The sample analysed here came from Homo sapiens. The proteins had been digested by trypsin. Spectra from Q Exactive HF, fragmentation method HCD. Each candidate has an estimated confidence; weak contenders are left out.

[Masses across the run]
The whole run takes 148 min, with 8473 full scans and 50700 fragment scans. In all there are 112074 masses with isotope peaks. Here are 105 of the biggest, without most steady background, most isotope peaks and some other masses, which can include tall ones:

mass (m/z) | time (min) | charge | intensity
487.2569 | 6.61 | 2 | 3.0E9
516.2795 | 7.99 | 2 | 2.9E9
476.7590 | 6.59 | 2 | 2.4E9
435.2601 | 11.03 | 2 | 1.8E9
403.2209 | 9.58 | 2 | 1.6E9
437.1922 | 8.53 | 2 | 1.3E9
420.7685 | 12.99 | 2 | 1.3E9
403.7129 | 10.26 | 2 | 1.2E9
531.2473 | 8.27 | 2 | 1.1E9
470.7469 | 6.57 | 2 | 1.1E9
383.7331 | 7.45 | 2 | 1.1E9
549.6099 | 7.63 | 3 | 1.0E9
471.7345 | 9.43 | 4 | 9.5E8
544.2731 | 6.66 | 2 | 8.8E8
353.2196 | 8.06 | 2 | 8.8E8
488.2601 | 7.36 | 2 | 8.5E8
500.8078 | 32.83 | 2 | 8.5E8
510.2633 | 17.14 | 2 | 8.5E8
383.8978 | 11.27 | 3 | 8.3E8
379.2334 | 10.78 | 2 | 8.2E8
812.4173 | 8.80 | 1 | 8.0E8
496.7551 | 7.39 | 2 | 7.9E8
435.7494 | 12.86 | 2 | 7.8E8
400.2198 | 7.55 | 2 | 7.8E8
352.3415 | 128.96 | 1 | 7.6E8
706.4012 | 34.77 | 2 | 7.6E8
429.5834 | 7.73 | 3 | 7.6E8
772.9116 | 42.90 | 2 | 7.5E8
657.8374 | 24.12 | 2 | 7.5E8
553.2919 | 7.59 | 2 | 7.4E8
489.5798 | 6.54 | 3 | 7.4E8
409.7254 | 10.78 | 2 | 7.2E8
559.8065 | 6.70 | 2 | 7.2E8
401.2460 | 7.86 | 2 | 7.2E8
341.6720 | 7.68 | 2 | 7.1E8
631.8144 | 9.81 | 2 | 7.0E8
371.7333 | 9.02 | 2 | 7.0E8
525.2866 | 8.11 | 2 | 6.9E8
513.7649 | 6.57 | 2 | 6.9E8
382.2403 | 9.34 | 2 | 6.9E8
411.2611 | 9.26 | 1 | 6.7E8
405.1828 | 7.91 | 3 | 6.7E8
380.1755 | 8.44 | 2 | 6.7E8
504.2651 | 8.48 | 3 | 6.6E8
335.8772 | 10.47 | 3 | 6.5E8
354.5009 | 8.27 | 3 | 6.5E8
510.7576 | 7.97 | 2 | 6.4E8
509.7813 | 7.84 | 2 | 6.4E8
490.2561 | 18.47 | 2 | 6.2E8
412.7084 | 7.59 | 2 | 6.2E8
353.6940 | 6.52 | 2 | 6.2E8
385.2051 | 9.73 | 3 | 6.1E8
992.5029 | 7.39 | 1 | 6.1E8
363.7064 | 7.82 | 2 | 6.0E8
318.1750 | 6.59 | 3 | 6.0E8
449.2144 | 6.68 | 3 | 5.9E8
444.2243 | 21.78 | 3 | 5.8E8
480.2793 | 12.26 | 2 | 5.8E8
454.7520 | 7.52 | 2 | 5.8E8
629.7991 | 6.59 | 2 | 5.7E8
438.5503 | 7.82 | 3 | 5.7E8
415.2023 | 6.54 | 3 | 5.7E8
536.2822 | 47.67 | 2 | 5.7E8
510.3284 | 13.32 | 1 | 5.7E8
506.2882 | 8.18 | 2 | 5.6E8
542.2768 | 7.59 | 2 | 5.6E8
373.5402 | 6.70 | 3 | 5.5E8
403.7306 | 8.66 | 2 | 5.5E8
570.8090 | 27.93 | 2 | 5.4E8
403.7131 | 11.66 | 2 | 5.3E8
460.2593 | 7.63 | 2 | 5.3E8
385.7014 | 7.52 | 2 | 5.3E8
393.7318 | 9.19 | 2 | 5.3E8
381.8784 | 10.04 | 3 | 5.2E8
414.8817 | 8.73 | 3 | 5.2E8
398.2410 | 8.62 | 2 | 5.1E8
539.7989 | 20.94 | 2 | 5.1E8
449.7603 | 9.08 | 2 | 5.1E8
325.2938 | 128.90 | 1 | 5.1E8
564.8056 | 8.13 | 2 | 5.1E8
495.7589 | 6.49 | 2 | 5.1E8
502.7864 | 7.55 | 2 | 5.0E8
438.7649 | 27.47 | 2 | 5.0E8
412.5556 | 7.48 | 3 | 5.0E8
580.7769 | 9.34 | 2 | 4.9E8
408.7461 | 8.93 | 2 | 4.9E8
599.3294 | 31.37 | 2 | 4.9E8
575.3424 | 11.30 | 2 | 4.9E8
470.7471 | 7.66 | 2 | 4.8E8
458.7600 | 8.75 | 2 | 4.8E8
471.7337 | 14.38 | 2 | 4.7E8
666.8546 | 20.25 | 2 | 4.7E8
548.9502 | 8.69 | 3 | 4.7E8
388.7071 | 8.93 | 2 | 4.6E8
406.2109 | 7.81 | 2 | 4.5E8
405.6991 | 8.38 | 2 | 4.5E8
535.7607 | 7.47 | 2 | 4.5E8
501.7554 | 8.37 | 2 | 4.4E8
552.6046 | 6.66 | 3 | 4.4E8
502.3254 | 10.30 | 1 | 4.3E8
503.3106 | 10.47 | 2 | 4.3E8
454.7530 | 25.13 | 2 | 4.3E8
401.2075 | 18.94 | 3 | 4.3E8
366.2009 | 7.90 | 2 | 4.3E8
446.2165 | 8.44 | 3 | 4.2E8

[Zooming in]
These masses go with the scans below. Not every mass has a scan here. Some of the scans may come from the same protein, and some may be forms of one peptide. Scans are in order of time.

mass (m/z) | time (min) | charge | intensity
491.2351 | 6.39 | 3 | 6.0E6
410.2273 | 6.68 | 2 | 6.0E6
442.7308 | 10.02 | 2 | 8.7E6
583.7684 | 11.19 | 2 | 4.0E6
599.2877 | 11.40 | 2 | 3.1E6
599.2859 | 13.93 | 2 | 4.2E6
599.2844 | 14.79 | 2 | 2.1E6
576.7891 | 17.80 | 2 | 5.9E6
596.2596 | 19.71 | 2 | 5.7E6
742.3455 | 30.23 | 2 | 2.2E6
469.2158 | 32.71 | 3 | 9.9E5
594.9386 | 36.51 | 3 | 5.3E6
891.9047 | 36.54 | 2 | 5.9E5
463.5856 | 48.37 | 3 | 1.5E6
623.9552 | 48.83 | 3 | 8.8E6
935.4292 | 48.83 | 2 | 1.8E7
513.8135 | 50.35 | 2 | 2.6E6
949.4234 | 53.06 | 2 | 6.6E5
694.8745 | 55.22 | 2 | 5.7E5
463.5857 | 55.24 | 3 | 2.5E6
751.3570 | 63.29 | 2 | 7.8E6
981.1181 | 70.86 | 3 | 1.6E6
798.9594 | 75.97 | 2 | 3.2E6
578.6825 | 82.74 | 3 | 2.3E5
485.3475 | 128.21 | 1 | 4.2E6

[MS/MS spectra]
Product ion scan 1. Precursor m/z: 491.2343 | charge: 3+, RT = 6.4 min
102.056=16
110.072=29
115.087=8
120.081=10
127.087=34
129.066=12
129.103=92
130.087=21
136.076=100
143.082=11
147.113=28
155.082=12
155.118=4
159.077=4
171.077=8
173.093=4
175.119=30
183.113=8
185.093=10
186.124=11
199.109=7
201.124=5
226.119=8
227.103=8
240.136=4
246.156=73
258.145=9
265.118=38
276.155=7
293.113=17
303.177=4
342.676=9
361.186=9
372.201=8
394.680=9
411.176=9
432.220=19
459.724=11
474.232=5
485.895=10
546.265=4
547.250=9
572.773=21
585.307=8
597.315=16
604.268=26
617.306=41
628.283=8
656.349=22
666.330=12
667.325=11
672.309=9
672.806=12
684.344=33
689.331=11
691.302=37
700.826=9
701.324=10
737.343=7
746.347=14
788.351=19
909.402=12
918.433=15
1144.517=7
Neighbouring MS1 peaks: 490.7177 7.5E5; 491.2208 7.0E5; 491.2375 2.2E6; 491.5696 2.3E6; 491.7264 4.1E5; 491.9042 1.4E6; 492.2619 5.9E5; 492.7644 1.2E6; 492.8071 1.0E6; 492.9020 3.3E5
Ions assigned: y2 = 246.156; y5-H2O(2+) = 265.118; y7 = 691.302; b7 = 684.344; y1 = 175.119; y6 = 604.268; a7 = 656.349; y4 = 432.220; y8 = 788.351; b6 = 597.315; y13(2+) iso1 = 672.806; b7-H2O = 666.330; b2 = 129.066; b7-NH3 = 667.325; y14(2+) iso1 = 701.324; y8(2+) = 394.680; y3 = 361.186; y14(2+) = 700.826; y13(2+) = 672.309; b7(2+) = 342.676; y5 = 547.250; b4 = 372.201
Candidate: AGSRPQSPSGDADAR
Confidence: secure, 99%
Next best: none
Protein: Kelch repeat and BTB domain-containing protein 11 (KBTBD11, O94819)

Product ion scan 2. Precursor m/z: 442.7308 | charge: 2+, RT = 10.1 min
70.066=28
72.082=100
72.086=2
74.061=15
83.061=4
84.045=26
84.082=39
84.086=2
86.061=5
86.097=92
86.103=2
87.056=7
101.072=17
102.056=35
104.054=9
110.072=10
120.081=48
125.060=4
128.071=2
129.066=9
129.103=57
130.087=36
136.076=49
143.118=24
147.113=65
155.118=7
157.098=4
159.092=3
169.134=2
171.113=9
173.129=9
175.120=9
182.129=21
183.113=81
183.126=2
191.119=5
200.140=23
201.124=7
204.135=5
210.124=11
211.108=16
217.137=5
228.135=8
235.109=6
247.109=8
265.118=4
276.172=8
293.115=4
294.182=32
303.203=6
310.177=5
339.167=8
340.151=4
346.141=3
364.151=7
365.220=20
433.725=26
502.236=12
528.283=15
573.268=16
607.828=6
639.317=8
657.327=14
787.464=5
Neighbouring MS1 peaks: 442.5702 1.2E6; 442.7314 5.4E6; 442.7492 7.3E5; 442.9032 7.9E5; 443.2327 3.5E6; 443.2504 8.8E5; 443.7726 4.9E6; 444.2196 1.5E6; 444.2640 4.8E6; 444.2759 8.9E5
Ions assigned: imm. V = 72.082; y1 = 147.113; y1-H2O = 129.103; imm. Y = 136.076; imm. F = 120.081; imm. K-NH3 = 84.082; y1-NH3 = 130.087; imm. E = 102.056; y2 = 294.182; imm. E-H2O = 84.045; p-H2O(2+) = 433.725; a2 = 200.140; y3 = 365.220; a1 = 101.072; b5-H2O = 573.268; b2-NH3 = 211.108; y4 = 528.283; y5 = 657.327; b4-H2O = 502.236; b2-H2O = 210.124; b2 = 228.135; b3-H2O = 339.167; y5-H2O = 639.317; y2-H2O = 276.172; int EYA = 364.151; int YA = 235.109; b3-NH3 = 340.151; int EY = 293.115; int EY-CO = 265.118; int EYA-H2O = 346.141
Candidate: QVEYAFK
Confidence: secure, 99%
Next best: none
Protein: Proteasome subunit alpha type-6 (PSMA6, P60900)

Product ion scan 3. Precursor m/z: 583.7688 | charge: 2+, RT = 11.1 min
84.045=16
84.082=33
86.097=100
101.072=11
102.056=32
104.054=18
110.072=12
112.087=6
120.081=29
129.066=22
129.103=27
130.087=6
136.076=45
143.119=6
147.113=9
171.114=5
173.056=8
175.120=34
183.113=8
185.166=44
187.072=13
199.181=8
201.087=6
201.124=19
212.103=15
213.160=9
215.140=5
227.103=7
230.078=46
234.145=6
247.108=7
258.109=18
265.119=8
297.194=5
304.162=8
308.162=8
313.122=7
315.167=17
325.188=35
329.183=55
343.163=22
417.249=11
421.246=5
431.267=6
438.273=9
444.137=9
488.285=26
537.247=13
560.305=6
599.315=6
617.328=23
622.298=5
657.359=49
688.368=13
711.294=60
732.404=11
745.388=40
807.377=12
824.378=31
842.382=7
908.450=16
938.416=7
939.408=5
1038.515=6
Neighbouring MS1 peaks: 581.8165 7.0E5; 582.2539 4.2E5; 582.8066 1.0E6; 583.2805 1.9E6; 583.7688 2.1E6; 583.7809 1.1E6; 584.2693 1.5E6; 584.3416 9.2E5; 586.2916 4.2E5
Ions assigned: imm. L/I = 86.097; y5 = 711.294; b3 = 230.078; y1 = 175.120; y6 = 824.378; b4 = 343.163; a4 = 315.167; y4 = 537.247; b2 = 173.056; imm. R-NH3 = 112.087
Candidate: DGGLIC[+71.0371]TSC[+71.0371]R
Confidence: secure, 99%
Next best: none
Protein: Coronin-1A (CORO1A, P31146)

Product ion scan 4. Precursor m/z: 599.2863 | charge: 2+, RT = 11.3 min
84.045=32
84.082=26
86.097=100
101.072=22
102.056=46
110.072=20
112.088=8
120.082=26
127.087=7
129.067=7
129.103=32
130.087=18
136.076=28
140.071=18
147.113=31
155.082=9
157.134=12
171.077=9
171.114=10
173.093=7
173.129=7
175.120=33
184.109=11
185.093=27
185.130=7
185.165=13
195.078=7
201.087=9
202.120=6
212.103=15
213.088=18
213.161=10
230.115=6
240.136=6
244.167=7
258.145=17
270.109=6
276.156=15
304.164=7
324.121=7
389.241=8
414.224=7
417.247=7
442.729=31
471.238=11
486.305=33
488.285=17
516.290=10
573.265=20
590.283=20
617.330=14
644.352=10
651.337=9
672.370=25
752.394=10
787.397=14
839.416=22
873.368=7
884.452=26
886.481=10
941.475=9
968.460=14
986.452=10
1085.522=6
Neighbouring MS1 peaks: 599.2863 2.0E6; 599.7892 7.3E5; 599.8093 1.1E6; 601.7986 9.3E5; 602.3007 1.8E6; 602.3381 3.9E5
Ions assigned: imm. L/I = 86.097; imm. E = 102.056; y1-H2O = 129.103; imm. E-H2O = 84.045; y1 = 147.113; imm. K-NH3 = 84.082; imm. F = 120.082; a1 = 101.072; y7 = 839.416; p-H2O(2+) = 590.283; b2-NH3 = 213.088; y1-NH3 = 130.087; y2-H2O = 258.145; y2 = 276.156; b2-H2O = 212.103; y8 = 968.460; y5 = 651.337; y3 = 389.241; a2 = 202.120; b2 = 230.115
Candidate: QTESTS[+27.9949]FLEK
Confidence: probable, 85%
Next best: something else - outside chance, 15%
Protein: Proteasome subunit alpha type-6 (PSMA6, P60900)

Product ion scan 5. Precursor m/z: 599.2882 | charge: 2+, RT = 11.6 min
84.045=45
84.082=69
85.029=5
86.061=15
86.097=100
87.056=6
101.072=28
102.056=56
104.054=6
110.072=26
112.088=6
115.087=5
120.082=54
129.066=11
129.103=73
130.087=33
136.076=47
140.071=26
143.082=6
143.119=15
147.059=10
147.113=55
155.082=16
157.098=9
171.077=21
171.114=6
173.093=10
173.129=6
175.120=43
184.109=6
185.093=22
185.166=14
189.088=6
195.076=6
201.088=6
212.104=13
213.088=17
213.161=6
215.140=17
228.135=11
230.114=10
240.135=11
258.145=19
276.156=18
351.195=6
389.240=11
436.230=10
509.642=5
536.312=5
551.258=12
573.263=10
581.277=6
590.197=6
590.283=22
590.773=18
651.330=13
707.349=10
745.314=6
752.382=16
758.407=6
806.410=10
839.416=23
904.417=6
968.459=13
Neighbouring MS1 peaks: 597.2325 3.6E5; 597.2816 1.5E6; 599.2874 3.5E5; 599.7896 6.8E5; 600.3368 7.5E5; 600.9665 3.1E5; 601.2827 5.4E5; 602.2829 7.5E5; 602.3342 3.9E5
Same precursor as scan 4 and at about the same time. The peaks in common include scan 4's b2, y1, y2, y3, y5, y7 and y8.
Ions assigned: imm. L/I = 86.097; y1-H2O = 129.103; imm. K-NH3 = 84.082; imm. E = 102.056; y1 = 147.113; imm. F = 120.082; imm. E-H2O = 84.045; y1-NH3 = 130.087; a1 = 101.072; y7 = 839.416; p-H2O(2+) = 590.283; y2-H2O = 258.145; p-NH3(2+) = 590.773; y2 = 276.156; b2-NH3 = 213.088; y6 = 752.382; y5 = 651.330; b2-H2O = 212.104; y8 = 968.459; y3 = 389.240; b2 = 230.114; b8-H2O = 904.417; y4 = 536.312
Candidate: QTESTS[+27.9949]FLEK
Confidence: probable, 85%
Next best: something else - outside chance, 15%
Protein: Proteasome subunit alpha type-6 (PSMA6, P60900)

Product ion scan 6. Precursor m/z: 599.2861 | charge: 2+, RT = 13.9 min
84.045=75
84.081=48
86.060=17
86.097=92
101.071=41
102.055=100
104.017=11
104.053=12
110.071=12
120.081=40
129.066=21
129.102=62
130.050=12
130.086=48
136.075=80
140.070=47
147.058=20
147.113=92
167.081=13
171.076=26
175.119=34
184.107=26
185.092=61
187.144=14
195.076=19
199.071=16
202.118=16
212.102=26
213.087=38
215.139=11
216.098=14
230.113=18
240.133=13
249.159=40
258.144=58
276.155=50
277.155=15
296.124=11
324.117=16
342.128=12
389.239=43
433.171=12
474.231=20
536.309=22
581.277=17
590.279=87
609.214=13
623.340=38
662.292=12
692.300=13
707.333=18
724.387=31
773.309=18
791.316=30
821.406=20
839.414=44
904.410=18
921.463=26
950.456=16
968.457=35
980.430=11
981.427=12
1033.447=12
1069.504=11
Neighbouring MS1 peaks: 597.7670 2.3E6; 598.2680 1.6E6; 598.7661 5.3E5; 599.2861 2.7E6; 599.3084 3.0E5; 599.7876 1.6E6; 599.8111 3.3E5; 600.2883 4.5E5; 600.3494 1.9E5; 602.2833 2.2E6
The same precursor as scan 4, but 3 min later. A modification may sit on another residue here, which would move the fragments between the two sites. Recurring here: scan 4's b2, y1, y2, y3, y7 and y8.
Ions assigned: imm. E = 102.055; imm. L/I = 86.097; y1 = 147.113; p-H2O(2+) = 590.279; imm. E-H2O = 84.045; y1-H2O = 129.102; y2-H2O = 258.144; y2 = 276.155; y1-NH3 = 130.086; imm. K-NH3 = 84.081; y7 = 839.414; y3 = 389.239; a1 = 101.071; imm. F = 120.081; b2-NH3 = 213.087; y5 = 623.340; y8 = 968.457; y6 = 724.387; b7-H2O = 791.316; b2-H2O = 212.102; y4 = 536.309; y7-H2O = 821.406; b2 = 230.113; b8-H2O = 904.410; a2 = 202.118; b3-NH3 = 342.128; b9-H2O = 1033.447; y9 = 1069.504
Candidate: QTES[+27.9949]TSFLEK
Confidence: probable, 90%
Next best: none
Protein: Proteasome subunit alpha type-6 (PSMA6, P60900)

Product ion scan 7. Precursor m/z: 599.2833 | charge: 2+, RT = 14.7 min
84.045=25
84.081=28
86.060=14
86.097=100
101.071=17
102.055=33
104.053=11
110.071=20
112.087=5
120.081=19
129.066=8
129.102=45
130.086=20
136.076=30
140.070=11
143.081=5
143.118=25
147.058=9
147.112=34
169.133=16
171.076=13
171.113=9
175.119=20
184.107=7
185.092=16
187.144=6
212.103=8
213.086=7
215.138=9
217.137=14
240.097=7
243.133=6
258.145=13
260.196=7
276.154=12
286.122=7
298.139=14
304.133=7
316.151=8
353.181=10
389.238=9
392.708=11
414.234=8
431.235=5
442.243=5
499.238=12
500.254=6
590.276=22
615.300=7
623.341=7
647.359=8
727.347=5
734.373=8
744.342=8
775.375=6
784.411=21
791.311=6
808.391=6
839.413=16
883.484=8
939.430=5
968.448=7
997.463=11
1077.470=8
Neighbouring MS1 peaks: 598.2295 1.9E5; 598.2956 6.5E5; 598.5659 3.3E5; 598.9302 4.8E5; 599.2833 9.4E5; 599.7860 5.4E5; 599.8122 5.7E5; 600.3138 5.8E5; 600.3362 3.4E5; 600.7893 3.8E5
Same precursor as scan 6. Recurring here: that scan's y1, y2, y3, y5, y7 and y8.
Ions assigned: imm. L/I = 86.097; y1-H2O = 129.102; y1 = 147.112; imm. E = 102.055; imm. K-NH3 = 84.081; imm. E-H2O = 84.045; p-H2O(2+) = 590.276; y1-NH3 = 130.086; imm. F = 120.081; a1 = 101.071; y7 = 839.413; y2-H2O = 258.145; y2 = 276.154; y3 = 389.238; b2-H2O = 212.103; b2-NH3 = 213.086; y8 = 968.448; y5 = 623.341; b7-H2O = 791.311
Candidate: QTES[+27.9949]TSFLEK
Confidence: uncertain, 50%
Next best: QTEST[+27.9949]SFLEK - outside chance, 35%; QTESTS[+27.9949]FLEK - outside chance, 5%
Same sequence; the site is what is uncertain.
Protein: Proteasome subunit alpha type-6 (PSMA6, P60900)

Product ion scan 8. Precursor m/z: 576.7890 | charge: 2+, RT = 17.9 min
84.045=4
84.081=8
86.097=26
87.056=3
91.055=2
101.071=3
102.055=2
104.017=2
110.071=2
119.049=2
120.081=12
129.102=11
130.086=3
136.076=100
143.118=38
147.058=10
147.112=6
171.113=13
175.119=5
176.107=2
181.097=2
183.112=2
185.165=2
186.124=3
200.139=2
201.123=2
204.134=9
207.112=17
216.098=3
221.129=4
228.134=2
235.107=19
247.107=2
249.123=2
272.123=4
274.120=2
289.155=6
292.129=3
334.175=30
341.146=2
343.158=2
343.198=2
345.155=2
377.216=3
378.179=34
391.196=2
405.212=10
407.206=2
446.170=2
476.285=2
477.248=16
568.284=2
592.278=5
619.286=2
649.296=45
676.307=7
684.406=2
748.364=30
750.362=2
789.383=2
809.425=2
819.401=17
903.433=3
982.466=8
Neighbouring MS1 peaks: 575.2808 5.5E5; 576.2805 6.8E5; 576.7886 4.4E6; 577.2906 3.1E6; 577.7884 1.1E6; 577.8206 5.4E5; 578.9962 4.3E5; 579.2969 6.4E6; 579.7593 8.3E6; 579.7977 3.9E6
Ions assigned: imm. Y = 136.076; y6 = 649.296; a2 = 143.118; y3 = 378.179; b3 = 334.175; y7 = 748.364; imm. L/I = 86.097; int YA = 235.107; y8 = 819.401; int YA-CO = 207.112; y4 = 477.248; b2 = 171.113; y1-H2O = 129.102; b4 = 405.212; y2 = 204.134; y9 = 982.466; imm. K-NH3 = 84.081; y1 = 147.112; y5 = 592.278; int VGD = 272.123; a4 = 377.216; y1-NH3 = 130.086; y2-H2O = 186.124; int YAVG = 391.196; int AVG = 228.134; int AVGD = 343.158; int VC[+71.0371] = 274.120; int GDVC[+71.0371] = 446.170
Candidate: GIYAVGDVC[+71.0371]GK
Confidence: secure, 99%
Next best: none
Protein: Glutathione reductase, mitochondrial (GSR, P00390)

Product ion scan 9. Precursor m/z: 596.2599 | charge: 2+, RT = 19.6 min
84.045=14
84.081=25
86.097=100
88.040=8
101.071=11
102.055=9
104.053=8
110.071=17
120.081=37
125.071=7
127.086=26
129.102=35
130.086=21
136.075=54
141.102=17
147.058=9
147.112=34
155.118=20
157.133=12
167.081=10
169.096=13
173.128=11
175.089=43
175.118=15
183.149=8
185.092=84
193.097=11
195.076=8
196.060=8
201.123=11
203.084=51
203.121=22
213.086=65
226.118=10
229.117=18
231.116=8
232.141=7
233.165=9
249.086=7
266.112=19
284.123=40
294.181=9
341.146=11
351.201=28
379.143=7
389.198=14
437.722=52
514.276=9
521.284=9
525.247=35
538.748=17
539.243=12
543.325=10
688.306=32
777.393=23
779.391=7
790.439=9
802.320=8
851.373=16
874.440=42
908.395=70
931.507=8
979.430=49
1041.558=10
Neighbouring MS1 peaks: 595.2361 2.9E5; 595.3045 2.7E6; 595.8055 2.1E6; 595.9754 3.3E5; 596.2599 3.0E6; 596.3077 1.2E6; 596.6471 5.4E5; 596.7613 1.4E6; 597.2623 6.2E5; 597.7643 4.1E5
Ions assigned: a2 = 185.092; y7 = 908.395; b2 = 213.086; imm. Y = 136.075; y8 = 979.430; b3 = 284.123; imm. F = 120.081; y4 = 525.247; y1-H2O = 129.102; y1 = 147.112; y5 = 688.306; y3 = 351.201; imm. K-NH3 = 84.081; y1-NH3 = 130.086; b3-H2O = 266.112; int PA-CO = 141.102; y9(2+) = 538.748; y6 = 851.373; int PA = 169.096; b4 = 341.146; int PAG = 226.118; y2 = 294.181; b2-H2O = 195.076; a1 = 88.040; int C[+71.0371]GF = 379.143
Candidate: DPAGYYC[+71.0371]GFK
Confidence: secure, 99%
Next best: none
Protein: Proteasome subunit alpha type-6 (PSMA6, P60900)

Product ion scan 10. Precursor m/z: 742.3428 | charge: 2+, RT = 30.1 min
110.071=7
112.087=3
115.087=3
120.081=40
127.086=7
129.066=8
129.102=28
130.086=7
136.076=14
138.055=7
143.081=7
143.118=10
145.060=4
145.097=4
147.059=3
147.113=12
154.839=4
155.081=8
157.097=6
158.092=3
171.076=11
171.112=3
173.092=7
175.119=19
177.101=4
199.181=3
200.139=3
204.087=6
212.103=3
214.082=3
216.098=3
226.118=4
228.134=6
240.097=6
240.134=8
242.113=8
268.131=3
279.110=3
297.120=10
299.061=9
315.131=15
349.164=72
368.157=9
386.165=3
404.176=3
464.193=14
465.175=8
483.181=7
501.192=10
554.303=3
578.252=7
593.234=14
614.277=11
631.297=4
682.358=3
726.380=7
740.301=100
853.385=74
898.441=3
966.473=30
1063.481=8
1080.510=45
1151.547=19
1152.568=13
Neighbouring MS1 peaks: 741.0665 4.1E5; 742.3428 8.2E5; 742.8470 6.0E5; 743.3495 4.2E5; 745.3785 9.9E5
Ions assigned: y5 = 740.301; y6 = 853.385; y2 = 349.164; y8 = 1080.510; imm. F = 120.081; y7 = 966.473; y9 = 1151.547; y1 = 175.119; b4-H2O = 315.131; y4 = 593.234; y3 = 464.193; b7-NH3 = 614.277; b6-NH3 = 501.192; y8-NH3 = 1063.481; int TA-H2O = 155.081; b8-H2O = 726.380; int TA = 173.092; int NL = 228.134; int TA-CO = 145.097; b7 = 631.297; b2 = 145.060; y1-NH3 = 158.092; b5-H2O = 386.165; int NL-CO = 200.139; b5 = 404.176; b3-H2O = 214.082; imm. R-NH3 = 112.087
Candidate: GSSTANLIFEDC[+71.0371]R
Confidence: secure, 99%
Next best: none
Protein: Short-chain specific acyl-CoA dehydrogenase, mitochondrial (ACADS, P16219)

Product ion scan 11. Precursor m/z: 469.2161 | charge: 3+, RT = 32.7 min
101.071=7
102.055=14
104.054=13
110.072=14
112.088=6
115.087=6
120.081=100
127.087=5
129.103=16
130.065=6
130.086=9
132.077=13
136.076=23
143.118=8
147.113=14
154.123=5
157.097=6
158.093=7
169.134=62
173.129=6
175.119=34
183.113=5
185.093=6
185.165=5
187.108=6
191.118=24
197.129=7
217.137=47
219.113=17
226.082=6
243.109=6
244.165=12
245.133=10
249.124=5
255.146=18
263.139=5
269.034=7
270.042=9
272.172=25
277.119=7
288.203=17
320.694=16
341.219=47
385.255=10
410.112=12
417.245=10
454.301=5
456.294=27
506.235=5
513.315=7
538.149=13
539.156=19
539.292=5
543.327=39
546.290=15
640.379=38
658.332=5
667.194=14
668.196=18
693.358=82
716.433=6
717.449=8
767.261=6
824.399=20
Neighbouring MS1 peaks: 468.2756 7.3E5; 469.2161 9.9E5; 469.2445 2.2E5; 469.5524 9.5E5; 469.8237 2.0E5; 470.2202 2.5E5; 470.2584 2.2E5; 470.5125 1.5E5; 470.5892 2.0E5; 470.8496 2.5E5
Ions assigned: y5 = 543.327; y6 = 640.379; y1 = 175.119; y4 = 456.294; y2 = 272.172; y2-NH3 = 255.146; y6(2+) = 320.694; imm. E = 102.055; b5 = 667.194; b4 = 538.149; y3 = 385.255; y1-NH3 = 158.093; imm. Q = 101.071; b2-NH3 = 226.082; imm. R-NH3 = 112.088; b2 = 243.109
Candidate: NQLEEVPSALPR plus an iron(III) ion in place of three protons (+52.911 Da), site not determined
Confidence: probable, 90%
Next best: none
Protein: Prolargin (PRELP, P51888)

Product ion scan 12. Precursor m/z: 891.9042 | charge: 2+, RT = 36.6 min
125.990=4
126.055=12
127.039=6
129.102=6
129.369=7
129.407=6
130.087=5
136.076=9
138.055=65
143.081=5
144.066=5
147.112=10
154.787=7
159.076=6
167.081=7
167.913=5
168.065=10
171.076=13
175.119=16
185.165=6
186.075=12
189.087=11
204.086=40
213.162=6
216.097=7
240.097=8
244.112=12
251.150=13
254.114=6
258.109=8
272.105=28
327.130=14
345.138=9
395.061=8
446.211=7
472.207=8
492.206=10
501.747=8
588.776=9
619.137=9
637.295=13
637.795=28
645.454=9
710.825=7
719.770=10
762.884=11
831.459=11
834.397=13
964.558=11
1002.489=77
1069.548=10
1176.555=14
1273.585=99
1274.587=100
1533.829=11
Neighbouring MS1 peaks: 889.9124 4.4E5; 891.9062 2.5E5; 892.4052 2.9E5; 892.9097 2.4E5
Ions assigned: y11 iso1 = 1274.587; y11 = 1273.585; y9 = 1002.489; y1 = 175.119; b2-H2O = 171.076; y11(2+) = 637.295; y7 = 834.397; b2 = 189.087; b5-H2O = 492.206; y10(2+) = 588.776; b4-H2O = 345.138; b3-H2O = 258.109; y9(2+) = 501.747; y12(2+) = 710.825
Candidate: STSSFPC[+71.0371]PAGHFNGFR
Confidence: probable, 90%
Next best: none
Protein: Galectin-3-binding protein (LGALS3BP, Q08380)

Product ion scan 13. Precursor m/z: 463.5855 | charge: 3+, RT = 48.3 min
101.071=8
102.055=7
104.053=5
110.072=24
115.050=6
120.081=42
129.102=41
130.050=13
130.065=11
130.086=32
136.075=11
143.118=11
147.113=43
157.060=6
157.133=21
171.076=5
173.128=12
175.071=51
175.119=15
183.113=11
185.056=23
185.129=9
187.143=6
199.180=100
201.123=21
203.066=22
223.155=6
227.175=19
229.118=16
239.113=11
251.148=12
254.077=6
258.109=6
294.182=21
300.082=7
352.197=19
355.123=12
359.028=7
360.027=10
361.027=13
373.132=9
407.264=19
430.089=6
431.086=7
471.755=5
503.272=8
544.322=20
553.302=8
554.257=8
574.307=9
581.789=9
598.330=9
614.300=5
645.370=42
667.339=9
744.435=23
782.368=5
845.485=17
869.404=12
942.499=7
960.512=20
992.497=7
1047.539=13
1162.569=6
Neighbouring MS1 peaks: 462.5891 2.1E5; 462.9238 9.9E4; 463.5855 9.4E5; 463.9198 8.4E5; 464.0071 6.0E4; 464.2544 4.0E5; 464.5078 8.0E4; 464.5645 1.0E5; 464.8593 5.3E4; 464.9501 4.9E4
Ions assigned: a2 = 199.180; int DS-CO = 175.071; y1 = 147.113; imm. F = 120.081; y5 = 645.370; y1-H2O = 129.102; y1-NH3 = 130.086; imm. H = 110.072; y6 = 744.435; int DS-H2O = 185.056; int DS = 203.066; y2 = 294.182; int TV = 201.123; y4 = 544.322; y8 = 960.512; b2 = 227.175; y3 = 407.264; int THL = 352.197; y7 = 845.485; int LD = 229.118; y9 = 1047.539; int HL = 251.148; int TV-CO = 173.128; int TH = 239.113; int TV-H2O = 183.113; y10(2+) = 581.789; y8-H2O = 942.499; y10 = 1162.569; int HL-CO = 223.155; y8-H2O(2+) = 471.755
Candidate: LLDSS[+27.9949]TVTHLFK
Confidence: probable, 85%
Next best: something else - outside chance, 15%
Protein: Proteasome subunit alpha type-6 (PSMA6, P60900)

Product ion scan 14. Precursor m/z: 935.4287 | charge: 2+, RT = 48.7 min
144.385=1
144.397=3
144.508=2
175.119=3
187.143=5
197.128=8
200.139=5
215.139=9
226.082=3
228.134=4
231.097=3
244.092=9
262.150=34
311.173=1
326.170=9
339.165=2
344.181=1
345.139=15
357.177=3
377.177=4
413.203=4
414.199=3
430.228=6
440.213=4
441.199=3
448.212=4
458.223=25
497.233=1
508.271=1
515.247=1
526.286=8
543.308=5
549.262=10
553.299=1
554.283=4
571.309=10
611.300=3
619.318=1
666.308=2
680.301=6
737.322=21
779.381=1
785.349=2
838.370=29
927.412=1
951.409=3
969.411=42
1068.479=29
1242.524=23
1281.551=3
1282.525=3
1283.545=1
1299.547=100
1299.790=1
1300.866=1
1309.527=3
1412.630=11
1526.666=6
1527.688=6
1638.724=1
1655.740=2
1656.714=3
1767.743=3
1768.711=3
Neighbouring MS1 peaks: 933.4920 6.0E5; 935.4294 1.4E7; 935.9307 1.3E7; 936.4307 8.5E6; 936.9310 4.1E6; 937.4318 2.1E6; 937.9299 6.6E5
Ions assigned: y12 = 1299.547; y9 = 969.411; y2 = 262.150; y10 = 1068.479; y8 = 838.370; b4 = 458.223; y11 = 1242.524; y7 = 737.322; int TEN = 345.139; y13 = 1412.630; y5 = 549.262; b5 = 571.309; int EN = 244.092; b3-H2O = 326.170; b2 = 215.139; b2-H2O = 197.128; a4 = 430.228; y6 = 680.301; y14 = 1526.666; a5 = 543.308; a2 = 187.143; int NI-CO = 200.139; y4 = 448.212; int NI = 228.134; b5-NH3 = 554.283; y3 = 377.177; b4-H2O = 440.213; b4-NH3 = 441.199; int ENIG = 414.199; int TE = 231.097; y12-NH3 = 1282.525; b6-NH3 = 611.300; int EN-H2O = 226.082; int ENI = 357.177; y1 = 175.119; int ENI-H2O = 339.165; b7-NH3 = 785.349; b5-H2O = 553.299; b3 = 344.181
Candidate: ITENIGC[+71.0371]VMTGMTADSR
Confidence: secure, 99%
Next best: none
Protein: Proteasome subunit alpha type-6 (PSMA6, P60900)

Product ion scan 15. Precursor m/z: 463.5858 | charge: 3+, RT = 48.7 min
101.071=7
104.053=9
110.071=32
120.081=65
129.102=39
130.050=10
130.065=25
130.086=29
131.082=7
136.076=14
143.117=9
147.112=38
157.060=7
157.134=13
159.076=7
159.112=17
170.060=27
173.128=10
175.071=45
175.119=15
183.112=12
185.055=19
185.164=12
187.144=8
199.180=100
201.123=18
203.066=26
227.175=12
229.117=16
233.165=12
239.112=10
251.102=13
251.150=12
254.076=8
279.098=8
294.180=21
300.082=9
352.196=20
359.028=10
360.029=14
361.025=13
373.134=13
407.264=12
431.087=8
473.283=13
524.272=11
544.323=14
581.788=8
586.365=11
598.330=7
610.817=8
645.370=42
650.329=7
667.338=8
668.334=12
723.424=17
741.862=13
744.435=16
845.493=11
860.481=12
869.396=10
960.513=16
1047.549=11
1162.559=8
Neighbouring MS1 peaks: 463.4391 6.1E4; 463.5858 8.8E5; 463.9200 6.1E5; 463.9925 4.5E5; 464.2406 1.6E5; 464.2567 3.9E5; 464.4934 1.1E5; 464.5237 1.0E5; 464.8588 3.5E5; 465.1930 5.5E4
The same precursor as scan 13 and at about the same time. Shared peaks include scan 13's y4, y5, y6, y7, y8, y9, y10 and y10(2+).
Ions assigned: a2 = 199.180; imm. F = 120.081; int DS-CO = 175.071; y5 = 645.370; y1-H2O = 129.102; y1 = 147.112; imm. H = 110.071; y1-NH3 = 130.086; int DS = 203.066; y2 = 294.180; int THL = 352.196; int DS-H2O = 185.055; int TV = 201.123; y8 = 960.513; int LD = 229.117; y6 = 744.435; y4 = 544.323; int HL = 251.150; b2 = 227.175; y3 = 407.264; int TV-H2O = 183.112; y9 = 1047.549; y9(2+) = 524.272; y7 = 845.493; int TV-CO = 173.128; int TH = 239.112; y10 = 1162.559; y10(2+) = 581.788
Candidate: LLDSS[+27.9949]TVTHLFK
Confidence: favoured, 75%
Next best: LLDS[+27.9949]STVTHLFK - outside chance, 10%; LLDSST[+27.9949]VTHLFK - outside chance, 5%
Same sequence; the site is what is uncertain.
Protein: Proteasome subunit alpha type-6 (PSMA6, P60900)

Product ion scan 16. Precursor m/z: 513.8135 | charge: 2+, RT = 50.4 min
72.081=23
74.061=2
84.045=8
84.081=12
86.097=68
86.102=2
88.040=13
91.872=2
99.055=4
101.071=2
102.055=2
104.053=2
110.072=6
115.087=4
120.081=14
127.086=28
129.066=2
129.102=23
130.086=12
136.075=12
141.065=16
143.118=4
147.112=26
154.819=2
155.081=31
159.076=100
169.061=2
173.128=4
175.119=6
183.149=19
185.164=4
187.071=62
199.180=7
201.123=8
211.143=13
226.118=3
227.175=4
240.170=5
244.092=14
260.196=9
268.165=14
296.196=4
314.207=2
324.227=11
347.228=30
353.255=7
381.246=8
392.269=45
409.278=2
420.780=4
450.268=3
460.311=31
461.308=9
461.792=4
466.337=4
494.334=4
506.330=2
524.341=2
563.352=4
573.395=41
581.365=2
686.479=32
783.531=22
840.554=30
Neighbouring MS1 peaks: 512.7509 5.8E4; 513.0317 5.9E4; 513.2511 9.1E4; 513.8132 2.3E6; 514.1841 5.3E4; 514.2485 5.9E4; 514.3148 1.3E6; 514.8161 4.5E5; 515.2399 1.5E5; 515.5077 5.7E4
Ions assigned: a2 = 159.076; imm. L/I = 86.097; b2 = 187.071; y7(2+) = 392.269; y5 = 573.395; y6 = 686.479; int GP = 155.081; y4 = 460.311; y8 = 840.554; y3 = 347.228; int GP-CO = 127.086; y1 = 147.112; y1-H2O = 129.102; y7 = 783.531; int PL-CO = 183.149; int GPL = 268.165; b3 = 244.092; a1 = 88.040; int PL = 211.143; imm. K-NH3 = 84.081; y1-NH3 = 130.086; int PLL = 324.227; y2 = 260.196; int GPLL = 381.246; int IS = 201.123; int LL-CO = 199.180; int IS-CO = 173.128; y8(2+) = 420.780; int LIS-H2O = 296.196; int LL = 227.175; int AGP = 226.118; int PLLIS = 524.341; int AG-CO = 101.071; int LIS = 314.207; b2-H2O = 169.061; int AG = 129.066
Candidate: DAGPLLISLK
Confidence: secure, 99%
Next best: none
Protein: Coronin-1A (CORO1A, P31146)

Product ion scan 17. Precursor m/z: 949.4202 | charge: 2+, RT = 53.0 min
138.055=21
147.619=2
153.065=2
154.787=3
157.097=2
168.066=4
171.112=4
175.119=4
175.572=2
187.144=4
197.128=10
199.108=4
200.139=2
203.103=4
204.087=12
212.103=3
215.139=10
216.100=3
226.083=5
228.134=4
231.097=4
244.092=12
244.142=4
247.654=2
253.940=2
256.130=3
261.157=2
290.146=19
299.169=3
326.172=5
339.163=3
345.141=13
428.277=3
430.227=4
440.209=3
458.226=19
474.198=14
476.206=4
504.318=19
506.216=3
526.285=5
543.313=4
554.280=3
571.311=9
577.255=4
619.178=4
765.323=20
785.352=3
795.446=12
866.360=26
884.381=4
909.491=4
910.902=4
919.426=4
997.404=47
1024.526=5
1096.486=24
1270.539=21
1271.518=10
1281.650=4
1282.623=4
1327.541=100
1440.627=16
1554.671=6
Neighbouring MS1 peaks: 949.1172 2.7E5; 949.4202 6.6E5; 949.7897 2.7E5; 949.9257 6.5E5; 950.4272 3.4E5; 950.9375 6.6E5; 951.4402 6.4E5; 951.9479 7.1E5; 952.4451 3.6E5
Compared with scan 14, the neutral mass is about 27.98 Da heavier. Recurring here: that scan's b2, b4, b5 and y1. Shifted by that mass: that scan's y4 to 476.206, y5 to 577.255, y8 to 866.360, y9 to 997.404, y10 to 1096.486.
Ions assigned: y12 = 1327.541; y9 = 997.404; y8 = 866.360; y10 = 1096.486; y11 = 1270.539; y7 = 765.323; y2 = 290.146; b4 = 458.226; y13 = 1440.627; int TEN = 345.141; int EN = 244.092; b2-H2O = 197.128; b2 = 215.139; b5 = 571.311; y14 = 1554.671; int EN-H2O = 226.083; b3-H2O = 326.172; int TE-CO = 203.103; a2 = 187.144; y5 = 577.255; int IG = 171.112; y16-NH3(2+) = 884.381; y1 = 175.119; int NI = 228.134; a4 = 430.227; a5 = 543.313; int TE = 231.097; y4 = 476.206; b7-NH3 = 785.352; b4-H2O = 440.209; int EN-CO = 216.100; b5-NH3 = 554.280; int NI-CO = 200.139
Candidate: ITENIGC[+71.0371]VMTGMTADS[+27.9949]R
Confidence: probable, 90%
Next best: none
Protein: Proteasome subunit alpha type-6 (PSMA6, P60900)

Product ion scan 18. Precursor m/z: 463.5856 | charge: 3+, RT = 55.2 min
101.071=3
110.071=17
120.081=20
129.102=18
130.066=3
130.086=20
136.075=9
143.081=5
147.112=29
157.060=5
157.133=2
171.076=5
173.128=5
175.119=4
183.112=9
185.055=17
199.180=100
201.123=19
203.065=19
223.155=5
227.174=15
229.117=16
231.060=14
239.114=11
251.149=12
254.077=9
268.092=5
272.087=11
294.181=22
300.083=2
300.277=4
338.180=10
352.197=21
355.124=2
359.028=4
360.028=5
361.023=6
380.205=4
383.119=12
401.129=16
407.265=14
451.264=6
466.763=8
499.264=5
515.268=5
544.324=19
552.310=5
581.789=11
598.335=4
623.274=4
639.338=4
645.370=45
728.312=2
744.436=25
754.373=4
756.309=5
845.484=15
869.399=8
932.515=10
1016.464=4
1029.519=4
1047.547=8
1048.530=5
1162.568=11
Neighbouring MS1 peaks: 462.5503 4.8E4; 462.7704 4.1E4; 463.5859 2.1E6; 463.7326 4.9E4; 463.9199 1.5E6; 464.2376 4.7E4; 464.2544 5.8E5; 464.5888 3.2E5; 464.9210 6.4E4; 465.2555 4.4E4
Same precursor as scan 13, but 7 min later. A modification may sit on another residue here, which would move the fragments between the two sites. Shared peaks include that scan's y3, y4, y5, y6, y7, y9, y10 and y10(2+).
Ions assigned: a2 = 199.180; y5 = 645.370; y1 = 147.112; y6 = 744.436; y2 = 294.181; int THL = 352.197; y1-NH3 = 130.086; imm. F = 120.081; y4 = 544.324; int S[+27.9949]S = 203.065; int TV = 201.123; y1-H2O = 129.102; imm. H = 110.071; int S[+27.9949]S-H2O = 185.055; int LD = 229.117; y7 = 845.484; b2 = 227.174; y3 = 407.265; int DS[+27.9949] = 231.060; int HL = 251.149; y10(2+) = 581.789; int TH = 239.114; y10 = 1162.568; y8 = 932.515; int VTH = 338.180; int TV-H2O = 183.112; y9 = 1047.547; y8(2+) = 466.763; int VTHL = 451.264; int THLF = 499.264; int HL-CO = 223.155; int TV-CO = 173.128; y9-H2O(2+) = 515.268
Candidate: LLDS[+27.9949]STVTHLFK
Confidence: probable, 90%
Next best: none
Protein: Proteasome subunit alpha type-6 (PSMA6, P60900)

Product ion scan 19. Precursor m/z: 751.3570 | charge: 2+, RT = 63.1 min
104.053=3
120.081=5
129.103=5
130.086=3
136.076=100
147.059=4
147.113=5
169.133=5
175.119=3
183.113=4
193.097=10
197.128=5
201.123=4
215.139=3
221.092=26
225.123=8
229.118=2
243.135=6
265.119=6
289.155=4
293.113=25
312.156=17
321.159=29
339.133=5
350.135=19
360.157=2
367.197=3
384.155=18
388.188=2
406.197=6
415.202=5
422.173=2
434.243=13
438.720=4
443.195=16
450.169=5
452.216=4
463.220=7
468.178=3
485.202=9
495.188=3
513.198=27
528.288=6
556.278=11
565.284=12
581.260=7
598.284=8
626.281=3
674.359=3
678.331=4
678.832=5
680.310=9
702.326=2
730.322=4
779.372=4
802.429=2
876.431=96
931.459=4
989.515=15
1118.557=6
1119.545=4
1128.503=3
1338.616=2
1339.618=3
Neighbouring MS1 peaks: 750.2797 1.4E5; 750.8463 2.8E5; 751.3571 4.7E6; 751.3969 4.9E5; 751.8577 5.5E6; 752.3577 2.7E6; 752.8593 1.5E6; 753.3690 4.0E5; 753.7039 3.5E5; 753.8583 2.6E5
Ions assigned: imm. Y = 136.076; y7 = 876.431; y2 = 321.159; b4 = 513.198; b2 = 221.092; int YE = 293.113; int GYE = 350.135; b3 = 384.155; int PVD = 312.156; int PVDM = 443.195; y8 = 989.515; y3 = 434.243; y4 = 565.284; int PVDML = 556.278; a2 = 193.097; y5 = 680.310; a4 = 485.202; a5 = 598.284; int EI-H2O = 225.123; int GYEI = 463.220; int YE-CO = 265.119; int EI = 243.135; int YEI = 406.197; y9 = 1118.557; y1 = 147.113; int PV-CO = 169.133; int PV = 197.128; y1-H2O = 129.103; int PVDMLC[+71.0371] = 730.322; y6 = 779.372; y7(2+) = 438.720; b4-H2O = 495.188; b5 = 626.281; imm. M = 104.053; y1-NH3 = 130.086; int EI-CO = 215.139; int YEI-H2O = 388.188; int DML = 360.157
Candidate: YGYEIPVDMLC[+71.0371]K
Confidence: secure, 99%
Next best: none
Protein: Proteasome subunit alpha type-6 (PSMA6, P60900)

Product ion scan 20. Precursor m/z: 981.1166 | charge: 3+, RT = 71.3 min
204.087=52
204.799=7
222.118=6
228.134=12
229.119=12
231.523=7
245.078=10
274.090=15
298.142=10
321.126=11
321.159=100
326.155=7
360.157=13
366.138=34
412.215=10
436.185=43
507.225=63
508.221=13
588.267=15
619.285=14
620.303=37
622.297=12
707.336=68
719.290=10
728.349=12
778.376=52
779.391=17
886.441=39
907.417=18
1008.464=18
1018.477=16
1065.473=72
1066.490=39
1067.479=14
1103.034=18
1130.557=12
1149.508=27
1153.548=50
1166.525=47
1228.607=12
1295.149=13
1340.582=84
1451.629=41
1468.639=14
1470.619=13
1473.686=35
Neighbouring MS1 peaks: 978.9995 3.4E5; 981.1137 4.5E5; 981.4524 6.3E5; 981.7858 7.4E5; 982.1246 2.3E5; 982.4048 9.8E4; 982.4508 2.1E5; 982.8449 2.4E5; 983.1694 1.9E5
Ions assigned: y2 = 321.159; y12 = 1340.582; y10 = 1065.473; y6 = 707.336; y4 = 507.225; y7 = 778.376; y11 = 1166.525; y3 = 436.185; y13-NH3 = 1451.629; b10 = 886.441; y5 = 620.303; b15 = 1473.686; y11-NH3 = 1149.508; y8 = 907.417; y9 = 1008.464; y13 = 1468.639; b7 = 619.285; int MLD = 360.157; int VQ = 228.134; int LD = 229.119; b12 = 1130.557; int DE = 245.078
Candidate: AAFGQGSGPIMLDEVQC[+71.0371]TGTEASLADC[+71.0371]K
Confidence: secure, 99%
Next best: none
Protein: Galectin-3-binding protein (LGALS3BP, Q08380)

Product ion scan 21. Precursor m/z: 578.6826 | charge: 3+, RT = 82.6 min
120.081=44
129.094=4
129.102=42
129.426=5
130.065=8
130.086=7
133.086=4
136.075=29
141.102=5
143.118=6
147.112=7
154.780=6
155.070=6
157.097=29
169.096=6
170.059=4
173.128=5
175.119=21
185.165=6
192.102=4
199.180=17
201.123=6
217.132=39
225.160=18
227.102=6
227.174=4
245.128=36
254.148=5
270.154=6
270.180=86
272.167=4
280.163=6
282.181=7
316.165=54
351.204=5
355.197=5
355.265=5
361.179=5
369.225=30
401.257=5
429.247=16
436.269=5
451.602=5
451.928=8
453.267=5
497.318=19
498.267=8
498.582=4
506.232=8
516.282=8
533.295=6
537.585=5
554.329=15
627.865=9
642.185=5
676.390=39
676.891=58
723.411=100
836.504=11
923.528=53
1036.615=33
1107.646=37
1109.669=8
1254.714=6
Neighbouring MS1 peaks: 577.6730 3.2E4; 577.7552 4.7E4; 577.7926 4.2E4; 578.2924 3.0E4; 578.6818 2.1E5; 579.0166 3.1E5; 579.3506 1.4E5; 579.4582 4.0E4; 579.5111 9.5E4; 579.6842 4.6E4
Ions assigned: y6 = 723.411; b3 = 270.180; y12(2+) iso1 = 676.891; int PFA = 316.165; y8 = 923.528; imm. F = 120.081; a2 = 129.102; y12(2+) = 676.390; int PF-CO = 217.132; y10 = 1107.646; int PF = 245.128; y9 = 1036.615; y3 = 369.225; b2 = 157.097; y1 = 175.119; y4 = 497.318; int LI-CO = 199.180; int IPFA = 429.247; y10(2+) = 554.329; y7 = 836.504; y11(2+) = 627.865; int PFALS = 516.282; int LS = 201.123; y11 = 1254.714; int PE = 227.102; int LS-CO = 173.128; int PEK = 355.197; y8-H2O(2+) = 453.267; y2 = 272.167; int LI = 227.174
Candidate: GVLIPFALSLPEKPPR
Confidence: secure, 99%
Next best: none
Protein: Kelch repeat and BTB domain-containing protein 11 (KBTBD11, O94819)

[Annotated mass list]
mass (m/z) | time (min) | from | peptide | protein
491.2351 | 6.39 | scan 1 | AGSRPQSPSGDADAR | KBTBD11
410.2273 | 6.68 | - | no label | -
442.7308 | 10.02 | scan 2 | QVEYAFK | PSMA6
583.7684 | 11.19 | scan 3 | DGGLIC[+71.0371]TSC[+71.0371]R | CORO1A
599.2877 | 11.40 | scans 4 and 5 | QTESTS[+27.9949]FLEK | PSMA6
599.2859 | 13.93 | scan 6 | QTES[+27.9949]TSFLEK | PSMA6
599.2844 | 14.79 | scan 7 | QTES[+27.9949]TSFLEK (site uncertain) | PSMA6
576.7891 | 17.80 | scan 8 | GIYAVGDVC[+71.0371]GK | GSR
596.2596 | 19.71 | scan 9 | DPAGYYC[+71.0371]GFK | PSMA6
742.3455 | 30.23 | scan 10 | GSSTANLIFEDC[+71.0371]R | ACADS
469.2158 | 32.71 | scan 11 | NQLEEVPSALPR and an iron(III) ion in place of three protons (+52.911 Da), position not fixed by the fragments | PRELP
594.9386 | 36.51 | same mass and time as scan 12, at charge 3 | STSSFPC[+71.0371]PAGHFNGFR | LGALS3BP
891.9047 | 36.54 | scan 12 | STSSFPC[+71.0371]PAGHFNGFR | LGALS3BP
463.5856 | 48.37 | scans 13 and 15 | LLDSS[+27.9949]TVTHLFK | PSMA6
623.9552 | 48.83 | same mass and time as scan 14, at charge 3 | ITENIGC[+71.0371]VMTGMTADSR | PSMA6
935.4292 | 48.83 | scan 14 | ITENIGC[+71.0371]VMTGMTADSR | PSMA6
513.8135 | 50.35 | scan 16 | DAGPLLISLK | CORO1A
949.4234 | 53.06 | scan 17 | ITENIGC[+71.0371]VMTGMTADS[+27.9949]R | PSMA6
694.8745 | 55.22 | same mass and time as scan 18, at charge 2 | LLDS[+27.9949]STVTHLFK | PSMA6
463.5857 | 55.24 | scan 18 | LLDS[+27.9949]STVTHLFK | PSMA6
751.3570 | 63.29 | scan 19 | YGYEIPVDMLC[+71.0371]K | PSMA6
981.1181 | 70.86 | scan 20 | AAFGQGSGPIMLDEVQC[+71.0371]TGTEASLADC[+71.0371]K | LGALS3BP
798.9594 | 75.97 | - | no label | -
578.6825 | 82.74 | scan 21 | GVLIPFALSLPEKPPR | KBTBD11
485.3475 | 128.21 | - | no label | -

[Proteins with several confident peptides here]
- Scans 1 and 21: 2 peptides of Kelch repeat and BTB domain-containing protein 11 (KBTBD11, O94819). These scans cover residues 308-322 and 602-617 of its 623 residues.
- Scans 2, 4, 5, 6, 7, 9, 13, 14, 15, 17, 18 and 19: 6 peptides of Proteasome subunit alpha type-6 (PSMA6, P60900). These scans cover residues 24-30, 60-88, 105-116, 155-164 and 172-181 of its 246 residues.
- Scans 3 and 16: 2 peptides of Coronin-1A (CORO1A, P31146). These scans cover residues 187-196 and 384-393 of its 461 residues.
- Scans 12 and 20: 2 peptides of Galectin-3-binding protein (LGALS3BP, Q08380). These scans cover residues 77-104 and 555-570 of its 585 residues.